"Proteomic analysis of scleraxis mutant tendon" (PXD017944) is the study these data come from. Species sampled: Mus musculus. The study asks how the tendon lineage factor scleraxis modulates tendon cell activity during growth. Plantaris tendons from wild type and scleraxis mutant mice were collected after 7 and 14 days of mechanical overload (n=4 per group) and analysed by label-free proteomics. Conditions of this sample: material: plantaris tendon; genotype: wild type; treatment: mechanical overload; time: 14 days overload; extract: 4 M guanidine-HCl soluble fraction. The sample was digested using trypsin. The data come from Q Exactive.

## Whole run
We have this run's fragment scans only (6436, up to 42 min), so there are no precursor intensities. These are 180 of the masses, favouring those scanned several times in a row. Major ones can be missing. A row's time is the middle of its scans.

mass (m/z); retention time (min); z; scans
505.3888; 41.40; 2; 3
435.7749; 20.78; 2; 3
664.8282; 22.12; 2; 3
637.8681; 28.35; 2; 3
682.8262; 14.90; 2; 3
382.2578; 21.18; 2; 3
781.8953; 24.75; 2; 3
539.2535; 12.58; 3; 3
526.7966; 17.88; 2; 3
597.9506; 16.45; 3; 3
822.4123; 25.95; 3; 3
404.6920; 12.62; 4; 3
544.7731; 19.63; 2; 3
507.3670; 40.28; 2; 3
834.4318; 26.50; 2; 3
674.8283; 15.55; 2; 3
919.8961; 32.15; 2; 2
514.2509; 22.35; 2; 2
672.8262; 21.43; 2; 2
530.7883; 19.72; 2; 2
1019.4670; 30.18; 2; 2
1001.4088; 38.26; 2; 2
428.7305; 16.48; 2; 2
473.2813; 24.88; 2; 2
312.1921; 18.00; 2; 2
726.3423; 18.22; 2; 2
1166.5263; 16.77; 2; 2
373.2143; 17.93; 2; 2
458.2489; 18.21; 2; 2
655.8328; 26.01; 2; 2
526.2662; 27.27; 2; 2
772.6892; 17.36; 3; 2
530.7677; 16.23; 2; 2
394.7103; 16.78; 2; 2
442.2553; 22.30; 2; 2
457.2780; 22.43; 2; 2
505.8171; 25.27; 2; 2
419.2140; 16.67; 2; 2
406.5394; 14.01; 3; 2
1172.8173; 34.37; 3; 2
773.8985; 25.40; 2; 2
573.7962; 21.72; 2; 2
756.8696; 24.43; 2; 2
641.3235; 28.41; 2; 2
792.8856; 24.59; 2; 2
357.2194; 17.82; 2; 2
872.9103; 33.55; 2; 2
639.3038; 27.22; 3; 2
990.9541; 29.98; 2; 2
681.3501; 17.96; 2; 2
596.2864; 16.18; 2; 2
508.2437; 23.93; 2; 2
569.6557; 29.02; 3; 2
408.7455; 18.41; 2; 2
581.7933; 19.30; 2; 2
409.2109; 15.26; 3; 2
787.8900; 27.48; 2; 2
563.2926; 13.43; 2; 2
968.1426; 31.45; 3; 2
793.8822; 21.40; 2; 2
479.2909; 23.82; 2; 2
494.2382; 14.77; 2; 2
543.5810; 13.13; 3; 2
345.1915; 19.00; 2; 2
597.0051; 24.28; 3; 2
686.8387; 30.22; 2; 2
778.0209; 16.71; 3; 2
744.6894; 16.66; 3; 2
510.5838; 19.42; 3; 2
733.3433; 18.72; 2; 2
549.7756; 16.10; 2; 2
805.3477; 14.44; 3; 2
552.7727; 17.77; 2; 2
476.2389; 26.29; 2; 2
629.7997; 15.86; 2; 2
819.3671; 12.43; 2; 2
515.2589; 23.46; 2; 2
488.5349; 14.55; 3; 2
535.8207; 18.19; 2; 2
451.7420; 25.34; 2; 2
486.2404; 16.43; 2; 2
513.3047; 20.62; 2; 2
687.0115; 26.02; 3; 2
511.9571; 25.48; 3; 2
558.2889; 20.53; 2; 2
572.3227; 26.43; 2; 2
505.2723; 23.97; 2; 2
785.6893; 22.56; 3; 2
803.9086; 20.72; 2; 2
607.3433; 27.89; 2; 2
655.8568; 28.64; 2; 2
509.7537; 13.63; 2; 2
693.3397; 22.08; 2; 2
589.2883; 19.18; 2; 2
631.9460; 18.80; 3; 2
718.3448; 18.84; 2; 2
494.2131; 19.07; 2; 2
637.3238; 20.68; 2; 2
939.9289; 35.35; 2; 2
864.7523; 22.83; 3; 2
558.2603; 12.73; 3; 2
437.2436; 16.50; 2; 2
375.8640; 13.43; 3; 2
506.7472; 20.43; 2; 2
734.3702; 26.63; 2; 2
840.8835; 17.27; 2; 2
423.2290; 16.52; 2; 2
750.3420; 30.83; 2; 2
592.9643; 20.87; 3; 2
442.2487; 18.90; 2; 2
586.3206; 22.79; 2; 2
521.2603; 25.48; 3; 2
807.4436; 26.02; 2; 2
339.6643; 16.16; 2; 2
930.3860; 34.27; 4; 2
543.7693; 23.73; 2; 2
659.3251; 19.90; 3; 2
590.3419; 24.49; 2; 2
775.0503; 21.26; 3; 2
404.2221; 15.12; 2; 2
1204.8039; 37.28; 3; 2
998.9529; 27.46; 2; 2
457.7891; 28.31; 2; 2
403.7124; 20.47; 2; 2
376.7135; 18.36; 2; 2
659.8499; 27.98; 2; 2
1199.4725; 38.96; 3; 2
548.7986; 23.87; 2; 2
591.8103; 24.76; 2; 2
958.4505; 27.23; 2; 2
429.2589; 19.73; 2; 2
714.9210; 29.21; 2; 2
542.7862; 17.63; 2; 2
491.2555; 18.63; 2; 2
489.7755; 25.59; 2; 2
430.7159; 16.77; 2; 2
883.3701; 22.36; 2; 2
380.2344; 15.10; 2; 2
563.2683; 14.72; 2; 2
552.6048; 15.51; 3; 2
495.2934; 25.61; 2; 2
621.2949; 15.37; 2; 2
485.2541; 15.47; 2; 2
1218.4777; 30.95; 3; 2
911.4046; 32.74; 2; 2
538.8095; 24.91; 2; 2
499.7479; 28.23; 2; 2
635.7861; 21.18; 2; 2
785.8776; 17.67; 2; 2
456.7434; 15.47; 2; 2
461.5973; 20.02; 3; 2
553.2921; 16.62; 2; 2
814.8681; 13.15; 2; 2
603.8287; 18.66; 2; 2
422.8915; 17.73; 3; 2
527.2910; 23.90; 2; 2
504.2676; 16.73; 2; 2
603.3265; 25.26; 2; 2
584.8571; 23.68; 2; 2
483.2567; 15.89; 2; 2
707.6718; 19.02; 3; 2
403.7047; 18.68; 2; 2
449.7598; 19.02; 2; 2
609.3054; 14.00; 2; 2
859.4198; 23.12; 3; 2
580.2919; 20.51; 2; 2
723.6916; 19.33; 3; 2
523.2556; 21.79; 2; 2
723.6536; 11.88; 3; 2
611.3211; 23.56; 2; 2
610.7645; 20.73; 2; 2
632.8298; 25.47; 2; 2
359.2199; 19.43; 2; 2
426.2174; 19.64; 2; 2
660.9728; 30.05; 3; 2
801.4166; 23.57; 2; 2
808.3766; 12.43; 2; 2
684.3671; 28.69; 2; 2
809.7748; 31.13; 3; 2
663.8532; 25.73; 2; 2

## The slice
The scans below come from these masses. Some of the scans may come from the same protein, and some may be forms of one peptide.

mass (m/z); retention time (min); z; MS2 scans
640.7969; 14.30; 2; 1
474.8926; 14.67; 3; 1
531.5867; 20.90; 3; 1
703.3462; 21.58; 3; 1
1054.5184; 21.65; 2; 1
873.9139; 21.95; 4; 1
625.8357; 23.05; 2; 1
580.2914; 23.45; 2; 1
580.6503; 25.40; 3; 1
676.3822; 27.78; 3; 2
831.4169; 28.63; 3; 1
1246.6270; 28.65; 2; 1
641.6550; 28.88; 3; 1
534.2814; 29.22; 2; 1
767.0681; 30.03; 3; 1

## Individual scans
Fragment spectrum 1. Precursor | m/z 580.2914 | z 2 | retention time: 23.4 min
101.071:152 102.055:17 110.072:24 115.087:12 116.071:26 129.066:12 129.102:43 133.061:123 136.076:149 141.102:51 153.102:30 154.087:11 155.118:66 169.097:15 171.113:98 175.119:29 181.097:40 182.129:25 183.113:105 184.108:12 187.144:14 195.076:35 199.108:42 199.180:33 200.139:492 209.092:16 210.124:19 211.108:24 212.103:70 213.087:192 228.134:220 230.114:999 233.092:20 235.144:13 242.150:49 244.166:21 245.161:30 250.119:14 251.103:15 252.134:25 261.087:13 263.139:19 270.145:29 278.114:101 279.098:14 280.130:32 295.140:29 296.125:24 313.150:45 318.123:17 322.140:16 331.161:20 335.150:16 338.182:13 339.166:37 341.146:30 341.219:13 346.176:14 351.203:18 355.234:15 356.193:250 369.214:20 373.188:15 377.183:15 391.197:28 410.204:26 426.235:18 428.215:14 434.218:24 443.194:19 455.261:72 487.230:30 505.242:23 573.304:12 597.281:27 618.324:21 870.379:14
Peak identities: y1 (133.061); y2 (230.114); y3 (331.161); y4 (428.215); b2 (228.134); b3 (356.193); b4 (455.261); b5 (618.324); y2-H2O (212.103); y2-NH3 (213.087); y3-H2O (313.150); y4-H2O (410.204); b2-H2O (210.124); b2-NH3 (211.108); b3-H2O (338.182); b3-NH3 (339.166); a2 (200.139); PT-CO internal (171.113); PT-H2O internal (181.097); PT internal (199.108); VY-CO internal (235.144); IQ internal (242.150); YN-CO internal (250.119); VY internal (263.139); YN internal (278.114); IQV internal (341.219); VYN internal (377.183); QVY internal (391.197); QVYN internal (505.242); imm(Q) (101.071); imm(Y) (136.076)
Hits:
1. NIQVYNPTPN (near certain)
Protein: Collagen alpha-1(XII) chain (Col12a1, Q60847)

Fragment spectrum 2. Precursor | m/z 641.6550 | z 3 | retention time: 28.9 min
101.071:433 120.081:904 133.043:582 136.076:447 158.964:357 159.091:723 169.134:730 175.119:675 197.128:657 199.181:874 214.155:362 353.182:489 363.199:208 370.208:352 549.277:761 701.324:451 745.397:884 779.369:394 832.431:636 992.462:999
Peak identities: y1 (175.119); y3 (363.199); y4 (549.277); y6 (745.397); y8 (992.462); b3 (370.208); b3-NH3 (353.182); b6-H2O (701.324); a1 (101.071); a2 (214.155); PV-CO internal (169.134); PV internal (197.128); imm(F) (120.081); imm(C(cam)) (133.043); imm(W) (159.091)
Hits:
1. QIQSFDIVC(+57.02)SPVWTSR (very likely)
Protein: Collagen alpha-1(XII) chain (Col12a1, Q60847)

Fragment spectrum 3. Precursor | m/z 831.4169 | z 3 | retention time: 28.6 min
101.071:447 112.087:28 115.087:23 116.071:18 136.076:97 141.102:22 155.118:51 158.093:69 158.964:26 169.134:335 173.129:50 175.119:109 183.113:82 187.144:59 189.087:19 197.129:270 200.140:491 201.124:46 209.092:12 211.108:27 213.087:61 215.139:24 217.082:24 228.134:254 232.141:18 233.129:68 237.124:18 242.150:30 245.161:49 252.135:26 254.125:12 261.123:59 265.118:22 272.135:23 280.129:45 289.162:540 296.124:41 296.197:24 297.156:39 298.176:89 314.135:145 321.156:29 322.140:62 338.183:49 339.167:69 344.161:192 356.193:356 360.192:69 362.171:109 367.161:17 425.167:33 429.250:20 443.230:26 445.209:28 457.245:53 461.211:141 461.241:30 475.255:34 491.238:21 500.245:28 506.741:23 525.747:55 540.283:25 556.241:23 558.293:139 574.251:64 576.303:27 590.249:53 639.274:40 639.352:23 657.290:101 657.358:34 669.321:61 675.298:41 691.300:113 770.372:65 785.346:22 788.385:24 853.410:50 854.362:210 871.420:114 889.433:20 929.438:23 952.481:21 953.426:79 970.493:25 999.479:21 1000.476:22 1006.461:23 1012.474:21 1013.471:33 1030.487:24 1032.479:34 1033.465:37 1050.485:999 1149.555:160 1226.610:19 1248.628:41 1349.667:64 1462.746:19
Peak identities: y1 (175.119); y2 (232.141); y3 (289.162); y5 (461.211); y6 (590.249); y7 (691.300); y8 (854.362); y9 (953.426); y10 (1050.485); y10^2 (525.747); y11 (1149.555); y12 (1248.628); y13 (1349.667); y14 (1462.746); b2 (228.134); b3 (356.193); b6 (669.321); b8 (929.438); b9 (1030.487); y1-NH3 (158.093); y3-NH3 (272.135); y10-H2O (1032.479); y10-NH3 (1033.465); b2-NH3 (211.108); b3-H2O (338.183); b3-NH3 (339.167); b9-H2O (1012.474); b11-H2O (1226.610); a2 (200.140); VP-CO internal (169.134); TV-CO internal (173.129); TV-H2O internal (183.113); TI-CO internal (187.144); DT-CO internal (189.087); VP internal (197.129); TV internal (201.124); PD internal (213.087); TI internal (215.139); DT internal (217.082); PY-CO internal (233.129); YT-CO internal (237.124); LQ internal (242.150); PY internal (261.123); YT internal (265.118); PDT-H2O internal (296.124); VVP internal (296.197); PDT internal (314.135); TPY-H2O internal (344.161); PVY internal (360.192); TPY internal (362.171); PVYT internal (461.241); PYTI internal (475.255); PDTPY internal (574.251); PYTIT internal (576.303); PDTPYT internal (675.298); imm(Q) (101.071); imm(R-NH3) (112.087); imm(Y) (136.076)
Hits:
1. NLQPDTPYTITVVPVYTEGDGGR (near certain)
Protein: Collagen alpha-1(XII) chain (Col12a1, Q60847)

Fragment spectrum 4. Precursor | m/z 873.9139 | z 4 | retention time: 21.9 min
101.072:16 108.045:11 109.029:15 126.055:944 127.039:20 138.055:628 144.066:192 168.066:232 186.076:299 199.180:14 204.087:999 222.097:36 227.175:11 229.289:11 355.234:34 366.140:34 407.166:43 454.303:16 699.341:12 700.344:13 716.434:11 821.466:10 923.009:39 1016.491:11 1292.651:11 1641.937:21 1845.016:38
Peak identities: b2 (227.175); b3 (355.234); b4 (454.303); b6 (716.434); a2 (199.180); HexNAc fragment oxonium (138.055); HexNAc fragment oxonium (144.066); HexNAc-2H2O oxonium (168.066); HexNAc-H2O oxonium (186.076); HexNAc oxonium (204.087); HexHexNAc oxonium (366.140); Y0^2 (821.466); Y1^2 (923.009); Y0 (1641.937); Y1 (1845.016); imm(Q) (101.072)
Hits:
1. LLQVVYLHSNNITK, glycosylated (about 1851 Da of glycan, composition uncertain) (very likely)
Protein: Biglycan (Bgn, P28653)

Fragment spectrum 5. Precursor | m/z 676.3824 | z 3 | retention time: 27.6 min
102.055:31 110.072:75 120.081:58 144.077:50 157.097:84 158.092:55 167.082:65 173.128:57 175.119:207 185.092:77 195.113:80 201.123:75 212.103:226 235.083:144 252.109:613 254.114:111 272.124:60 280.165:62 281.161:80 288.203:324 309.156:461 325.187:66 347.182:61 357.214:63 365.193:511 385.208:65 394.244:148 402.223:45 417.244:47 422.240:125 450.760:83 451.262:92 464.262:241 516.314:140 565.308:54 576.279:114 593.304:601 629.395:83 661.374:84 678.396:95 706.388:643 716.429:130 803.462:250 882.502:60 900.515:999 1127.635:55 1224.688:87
Peak identities: y1 (175.119); y2 (288.203); y3 (417.244); y4 (516.314); y5 (629.395); y6 (716.429); y7 (803.462); y8 (900.515); y12^2 (661.374); b2 (252.109); b3 (365.193); b4 (464.262); b5 (593.304); b6 (706.388); b7^2 (402.223); y1-NH3 (158.092); y8-H2O (882.502); b2-NH3 (235.083); b3-H2O (347.182); b5-NH3 (576.279); a5 (565.308); a6 (678.396); PS-CO internal (157.097); PS-H2O internal (167.082); SL-CO internal (173.128); PS internal (185.092); PP internal (195.113); SL internal (201.123); PN internal (212.103); PSS-H2O internal (254.114); PSS internal (272.124); PPN internal (309.156); PNL internal (325.187); LPSS internal (385.208); IPPN internal (422.240); imm(E) (102.055); imm(H) (110.072)
Hits:
1. NHLVEIPPNLPSSLVELR (near certain)
Protein: Biglycan (Bgn, P28653)

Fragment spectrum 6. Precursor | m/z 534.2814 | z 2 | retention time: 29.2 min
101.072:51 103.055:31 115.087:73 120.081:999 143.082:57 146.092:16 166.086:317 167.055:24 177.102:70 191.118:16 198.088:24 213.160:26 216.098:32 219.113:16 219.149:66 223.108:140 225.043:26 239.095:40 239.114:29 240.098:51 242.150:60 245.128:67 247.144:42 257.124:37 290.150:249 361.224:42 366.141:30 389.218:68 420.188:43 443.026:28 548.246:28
Peak identities: y1 (166.086); y2 (223.108); b2 (143.082); b3 (290.150); b4 (389.218); y4-H2O (420.188); y5-H2O (548.246); a2 (115.087); a4 (361.224); AF-CO internal (191.118); QS-H2O internal (198.088); VI internal (213.160); QS internal (216.098); AF internal (219.113); FV-CO internal (219.149); IQ internal (242.150); FV internal (247.144); QQ internal (257.124); imm(Q) (101.072); imm(F) (120.081)
Hits:
1. AAFVIQQSGF (near certain)
Protein: Collagen alpha-1(XII) chain (Col12a1, Q60847)

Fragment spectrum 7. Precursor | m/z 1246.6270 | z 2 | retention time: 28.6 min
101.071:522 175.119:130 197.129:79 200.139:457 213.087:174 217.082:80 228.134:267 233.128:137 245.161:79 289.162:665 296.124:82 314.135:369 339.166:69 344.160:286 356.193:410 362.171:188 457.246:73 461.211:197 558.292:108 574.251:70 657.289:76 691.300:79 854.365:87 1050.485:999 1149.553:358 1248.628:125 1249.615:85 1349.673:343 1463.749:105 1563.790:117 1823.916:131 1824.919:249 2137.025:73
The same neutral mass as scan 3, in a different charge state and at about the same time. The peaks in common include scan 3's y3, y5, y7, y8, y10, y11, y12 and y13.
Peak identities: y1 (175.119); y3 (289.162); y5 (461.211); y7 (691.300); y8 (854.365); y10 (1050.485); y11 (1149.553); y12 (1248.628); y13 (1349.673); y15 (1563.790); y17 (1823.916); b2 (228.134); b3 (356.193); b3-NH3 (339.166); a2 (200.139); VP internal (197.129); PD internal (213.087); DT internal (217.082); PDT-H2O internal (296.124); PDT internal (314.135); TPY-H2O internal (344.160); TPY internal (362.171); PDTPY internal (574.251); imm(Q) (101.071); y17 iso1 (1824.919)
Hits:
1. NLQPDTPYTITVVPVYTEGDGGR (near certain)
Protein: Collagen alpha-1(XII) chain (Col12a1, Q60847)

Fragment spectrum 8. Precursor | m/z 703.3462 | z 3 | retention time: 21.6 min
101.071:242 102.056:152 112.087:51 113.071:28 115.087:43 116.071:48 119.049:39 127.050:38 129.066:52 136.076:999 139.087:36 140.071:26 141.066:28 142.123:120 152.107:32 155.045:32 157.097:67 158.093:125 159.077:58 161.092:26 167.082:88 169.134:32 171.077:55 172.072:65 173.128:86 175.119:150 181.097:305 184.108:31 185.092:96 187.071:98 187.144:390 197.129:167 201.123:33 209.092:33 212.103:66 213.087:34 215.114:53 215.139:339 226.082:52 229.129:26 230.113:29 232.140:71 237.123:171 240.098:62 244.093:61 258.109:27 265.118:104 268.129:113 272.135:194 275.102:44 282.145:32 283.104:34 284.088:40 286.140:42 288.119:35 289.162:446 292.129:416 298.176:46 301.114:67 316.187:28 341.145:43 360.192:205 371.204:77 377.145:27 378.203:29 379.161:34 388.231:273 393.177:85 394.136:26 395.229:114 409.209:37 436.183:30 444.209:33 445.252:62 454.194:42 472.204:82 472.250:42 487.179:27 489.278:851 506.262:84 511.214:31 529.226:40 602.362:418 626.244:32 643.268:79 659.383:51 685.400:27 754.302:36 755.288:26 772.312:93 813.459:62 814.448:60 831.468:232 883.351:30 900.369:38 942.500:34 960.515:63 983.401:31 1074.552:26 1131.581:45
Peak identities: y1 (175.119); y2 (232.140); y3 (289.162); y4 (388.231); y5 (489.278); y6 (602.362); y8 (831.468); y9 (960.515); y10 (1074.552); y11 (1131.581); b2 (215.139); b3 (378.203); b4 (506.262); y1-NH3 (158.093); y2-NH3 (215.114); y3-NH3 (272.135); y4-NH3 (371.204); y5-NH3 (472.250); y7-H2O (685.400); y8-H2O (813.459); y8-NH3 (814.448); y9-H2O (942.500); b2-H2O (197.129); b3-H2O (360.192); a2 (187.144); TG-H2O internal (141.066); VG internal (157.097); TG internal (159.077); PS-H2O internal (167.082); GN internal (172.072); TV-CO internal (173.128); PS internal (185.092); GE internal (187.071); TV internal (201.123); QT-H2O internal (212.103); NE-H2O internal (226.082); QT internal (230.113); TY-CO internal (237.123); EQ-H2O internal (240.098); NE internal (244.093); EQ internal (258.109); TY internal (265.118); PST-H2O internal (268.129); EGN-H2O internal (283.104); PST internal (286.140); TGE internal (288.119); YQ internal (292.129); TIT-H2O internal (298.176); EGN internal (301.114); TIT internal (316.187); TYQ internal (393.177); PSTGE internal (472.204); PSTGEG internal (529.226); imm(Q) (101.071); imm(E) (102.056); imm(R-NH3) (112.087); imm(Y) (136.076)
Hits:
1. ITYQPSTGEGNEQTITVGGR (near certain)
Protein: Collagen alpha-1(XII) chain (Col12a1, Q60847)

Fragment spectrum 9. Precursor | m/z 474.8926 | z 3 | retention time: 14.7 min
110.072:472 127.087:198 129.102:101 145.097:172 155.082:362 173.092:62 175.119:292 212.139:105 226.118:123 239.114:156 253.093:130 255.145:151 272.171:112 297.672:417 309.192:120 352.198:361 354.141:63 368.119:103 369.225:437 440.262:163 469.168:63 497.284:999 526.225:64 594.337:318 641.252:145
Peak identities: y1 (175.119); y2 (272.171); y3 (369.225); y4 (440.262); y5 (497.284); y6 (594.337); y6^2 (297.672); b2 (173.092); b5 (526.225); b6 (641.252); y2-NH3 (255.145); y3-NH3 (352.198); b2-H2O (155.082); a2 (145.097); PGA internal (226.118); TH internal (239.114); HD internal (253.093); THD internal (354.141); HDD internal (368.119); THDD internal (469.168); imm(H) (110.072)
Hits:
1. TATHDDTSPGAPPR (near certain)
Protein: Tenascin XB (Tnxb, A0A5F8MPH8)

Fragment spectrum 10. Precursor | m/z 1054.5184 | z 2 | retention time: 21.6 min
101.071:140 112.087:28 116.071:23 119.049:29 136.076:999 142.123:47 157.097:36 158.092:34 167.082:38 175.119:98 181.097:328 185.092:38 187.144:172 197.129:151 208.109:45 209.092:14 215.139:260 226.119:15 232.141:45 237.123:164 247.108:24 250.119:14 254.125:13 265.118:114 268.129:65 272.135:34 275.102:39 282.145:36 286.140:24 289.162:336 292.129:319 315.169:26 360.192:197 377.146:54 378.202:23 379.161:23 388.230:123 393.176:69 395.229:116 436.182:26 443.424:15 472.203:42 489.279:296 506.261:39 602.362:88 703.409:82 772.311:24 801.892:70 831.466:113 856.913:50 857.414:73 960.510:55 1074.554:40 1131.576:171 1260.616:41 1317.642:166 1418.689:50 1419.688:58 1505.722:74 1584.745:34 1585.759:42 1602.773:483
Same neutral mass as scan 8, at another charge and at about the same time. Recurring here: that scan's y3, y4, y5, y6, y8, y9, y10 and y11.
Peak identities: y1 (175.119); y2 (232.141); y3 (289.162); y4 (388.230); y5 (489.279); y6 (602.362); y7 (703.409); y8 (831.466); y9 (960.510); y10 (1074.554); y11 (1131.576); y12 (1260.616); y13 (1317.642); y14 (1418.689); y15 (1505.722); y16 (1602.773); y16^2 (801.892); b2 (215.139); b3 (378.202); b4 (506.261); y1-NH3 (158.092); y3-NH3 (272.135); y16-NH3 (1585.759); y17-H2O^2 (856.913); b2-H2O (197.129); b3-H2O (360.192); a2 (187.144); VG internal (157.097); PS-H2O internal (167.082); PS internal (185.092); QP internal (226.119); TY-CO internal (237.123); TY-H2O internal (247.108); TY internal (265.118); PST-H2O internal (268.129); PST internal (286.140); YQ internal (292.129); TYQ internal (393.176); PSTGE internal (472.203); imm(Q) (101.071); imm(R-NH3) (112.087); imm(Y) (136.076); y17-H2O^2 iso1 (857.414); y14 iso1 (1419.688)
Hits:
1. ITYQPSTGEGNEQTITVGGR (near certain)
Protein: Collagen alpha-1(XII) chain (Col12a1, Q60847)

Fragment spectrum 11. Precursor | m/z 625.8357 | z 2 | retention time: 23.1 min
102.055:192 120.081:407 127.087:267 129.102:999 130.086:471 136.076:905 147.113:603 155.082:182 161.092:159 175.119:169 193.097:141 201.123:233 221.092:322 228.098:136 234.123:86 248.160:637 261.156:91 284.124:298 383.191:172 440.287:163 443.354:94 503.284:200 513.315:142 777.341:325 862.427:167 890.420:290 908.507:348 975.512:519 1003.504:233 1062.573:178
Peak identities: no ion series assigned
Hits: not identified

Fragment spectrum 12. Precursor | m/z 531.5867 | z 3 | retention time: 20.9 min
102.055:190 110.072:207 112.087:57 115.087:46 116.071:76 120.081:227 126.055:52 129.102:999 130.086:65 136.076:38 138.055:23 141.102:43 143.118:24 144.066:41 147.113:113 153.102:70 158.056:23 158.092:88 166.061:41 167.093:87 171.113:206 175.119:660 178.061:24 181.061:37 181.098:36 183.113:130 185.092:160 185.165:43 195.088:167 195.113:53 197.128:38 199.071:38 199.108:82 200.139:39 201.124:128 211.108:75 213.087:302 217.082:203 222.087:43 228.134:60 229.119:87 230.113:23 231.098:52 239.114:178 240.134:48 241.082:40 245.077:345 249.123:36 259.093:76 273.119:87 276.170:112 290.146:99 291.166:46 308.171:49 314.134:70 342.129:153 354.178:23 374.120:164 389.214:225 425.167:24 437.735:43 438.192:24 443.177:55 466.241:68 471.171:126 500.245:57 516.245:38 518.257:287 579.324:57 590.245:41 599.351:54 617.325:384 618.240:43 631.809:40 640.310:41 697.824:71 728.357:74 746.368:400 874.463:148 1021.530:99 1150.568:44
Peak identities: y1 (175.119); y2 (290.146); y3 (389.214); y3^2 (195.113); y4 (518.257); y5 (617.325); y6 (746.368); y7 (874.463); y7^2 (437.735); y8 (1021.530); y9 (1150.568); y10^2 (640.310); y11^2 (697.824); b2 (199.108); b3 (314.134); b4 (443.177); y1-NH3 (158.092); y2-NH3 (273.119); y4-H2O (500.245); y6-H2O (728.357); b2-H2O (181.098); b4-H2O (425.167); a2 (171.113); PDE internal (342.129); DEE internal (374.120); PDEE internal (471.171); PDEEF internal (618.240); imm(E) (102.055); imm(R-NH3) (112.087); imm(F) (120.081)
Hits:
1. TPDEEFKEVEVDR (near certain)
Protein: Collagen alpha-1(XII) chain (Col12a1, Q60847)

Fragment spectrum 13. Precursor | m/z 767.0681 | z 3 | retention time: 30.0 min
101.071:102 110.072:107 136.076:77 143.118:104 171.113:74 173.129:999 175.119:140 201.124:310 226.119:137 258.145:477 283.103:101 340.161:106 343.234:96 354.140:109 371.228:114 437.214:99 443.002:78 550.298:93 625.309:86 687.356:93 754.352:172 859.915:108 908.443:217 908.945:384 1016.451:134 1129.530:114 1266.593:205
Peak identities: y1 (175.119); y4 (625.309); y5 (754.352); y7 (1016.451); y8 (1129.530); y9 (1266.593); y13^2 (859.915); y14^2 (908.443); b2 (201.124); b3 (258.145); b4 (371.228); a2 (173.129); a4 (343.234); GL-CO internal (143.118); GL internal (171.113); PQ internal (226.119); PQN internal (340.161); PPQN internal (437.214); PPQNI internal (550.298); PPQNIH internal (687.356); imm(Q) (101.071); imm(H) (110.072); imm(Y) (136.076); y14^2 iso1 (908.945)
Hits:
1. TVGLLPPQNIHIFDEWYTR (near certain)
Protein: Collagen alpha-1(XII) chain (Col12a1, Q60847)

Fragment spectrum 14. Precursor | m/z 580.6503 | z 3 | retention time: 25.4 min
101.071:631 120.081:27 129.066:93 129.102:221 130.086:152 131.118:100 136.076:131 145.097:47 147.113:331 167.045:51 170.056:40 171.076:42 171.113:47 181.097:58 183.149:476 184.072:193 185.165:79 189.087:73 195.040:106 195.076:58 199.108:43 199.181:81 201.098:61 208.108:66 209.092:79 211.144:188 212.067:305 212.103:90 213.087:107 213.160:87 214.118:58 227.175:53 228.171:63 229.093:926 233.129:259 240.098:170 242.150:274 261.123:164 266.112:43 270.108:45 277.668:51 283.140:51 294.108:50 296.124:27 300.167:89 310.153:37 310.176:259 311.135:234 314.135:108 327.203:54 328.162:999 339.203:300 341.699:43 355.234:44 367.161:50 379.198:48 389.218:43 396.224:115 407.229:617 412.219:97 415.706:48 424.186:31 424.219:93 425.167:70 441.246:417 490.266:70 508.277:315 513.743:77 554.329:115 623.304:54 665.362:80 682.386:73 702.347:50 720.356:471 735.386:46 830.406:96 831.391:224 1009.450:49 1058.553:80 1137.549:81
Peak identities: y1 (147.113); y2 (310.176); y3 (407.229); y4 (508.277); y5 (623.304); y6 (720.356); y9 (1058.553); b2 (229.093); b3 (328.162); b4 (441.246); b5 (554.329); b6 (682.386); y1-H2O (129.102); y1-NH3 (130.086); y3-H2O (389.218); y4-H2O (490.266); y6-H2O (702.347); y7-H2O (830.406); y7-NH3 (831.391); y7-H2O^2 (415.706); b2-NH3 (212.067); b3-H2O (310.153); b3-NH3 (311.135); b4-NH3 (424.219); b6-NH3 (665.362); a2 (201.098); a3 (300.167); TP-CO internal (171.113); TP-H2O internal (181.097); PL-CO internal (183.149); VI-CO internal (185.165); TP internal (199.108); IL-CO internal (199.181); PL internal (211.144); PD internal (213.087); VI internal (213.160); NV internal (214.118); IL internal (227.175); PY-CO internal (233.129); LQ internal (242.150); PY internal (261.123); PDT-H2O internal (296.124); PDT internal (314.135); NVI internal (327.203); LQP internal (339.203); ILQ internal (355.234); imm(Q) (101.071); imm(Y) (136.076)
Hits:
1. NNVILQPLQPDTPYK (near certain)
Protein: Collagen alpha-1(XII) chain (Col12a1, Q60847)

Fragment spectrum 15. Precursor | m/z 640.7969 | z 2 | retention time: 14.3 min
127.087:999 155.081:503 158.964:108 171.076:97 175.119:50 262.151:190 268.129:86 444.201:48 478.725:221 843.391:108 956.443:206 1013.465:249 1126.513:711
Peak identities: y1 (175.119); y2 (262.151); y8 (843.391); y9 (956.443); y9^2 (478.725); y10 (1013.465); y11 (1126.513); b2 (155.081); b3 (268.129); a2 (127.087); P(+15.99)G internal (171.076)
Hits:
1. GPP(+15.99)GP(+15.99)P(+15.99)GPQGESR (likely)
Protein: Collagen alpha-1(XII) chain (Col12a1, Q60847), if the peptide is right

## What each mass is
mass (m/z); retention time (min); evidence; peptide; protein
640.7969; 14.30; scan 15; GPP(+15.99)GP(+15.99)P(+15.99)GPQGESR (uncertain); Col12a1, if the peptide is right
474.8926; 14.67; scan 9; TATHDDTSPGAPPR; Tnxb
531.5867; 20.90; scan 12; TPDEEFKEVEVDR; Col12a1
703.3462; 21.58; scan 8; ITYQPSTGEGNEQTITVGGR; Col12a1
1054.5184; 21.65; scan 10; ITYQPSTGEGNEQTITVGGR; Col12a1
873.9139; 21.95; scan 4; LLQVVYLHSNNITK carrying about 1851 Da of N-glycan of unsettled composition; Bgn
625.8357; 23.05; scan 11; unlabelled; -
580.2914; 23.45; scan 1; NIQVYNPTPN; Col12a1
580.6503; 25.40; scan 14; NNVILQPLQPDTPYK; Col12a1
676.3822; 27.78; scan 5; NHLVEIPPNLPSSLVELR; Bgn
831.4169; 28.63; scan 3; NLQPDTPYTITVVPVYTEGDGGR; Col12a1
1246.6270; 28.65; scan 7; NLQPDTPYTITVVPVYTEGDGGR; Col12a1
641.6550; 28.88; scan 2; QIQSFDIVC(+57.02)SPVWTSR; Col12a1
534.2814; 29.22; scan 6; AAFVIQQSGF; Col12a1
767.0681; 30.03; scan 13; TVGLLPPQNIHIFDEWYTR; Col12a1

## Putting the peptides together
- Scans 1, 2, 3, 6, 7, 8, 10, 12, 13 and 14: 8 peptides of Collagen alpha-1(XII) chain (Col12a1, Q60847). These scans cover residues 1602-1614, 1787-1806, 1904-1926, 1941-1950, 2080-2094, 2115-2133, 2446-2455 and 2704-2719 of its 3120 residues. Scan 15 may belong here too.
- Scans 4 and 5: 2 peptides of Biglycan (Bgn, P28653). These scans cover residues 149-166 and 302-315 of its 369 residues.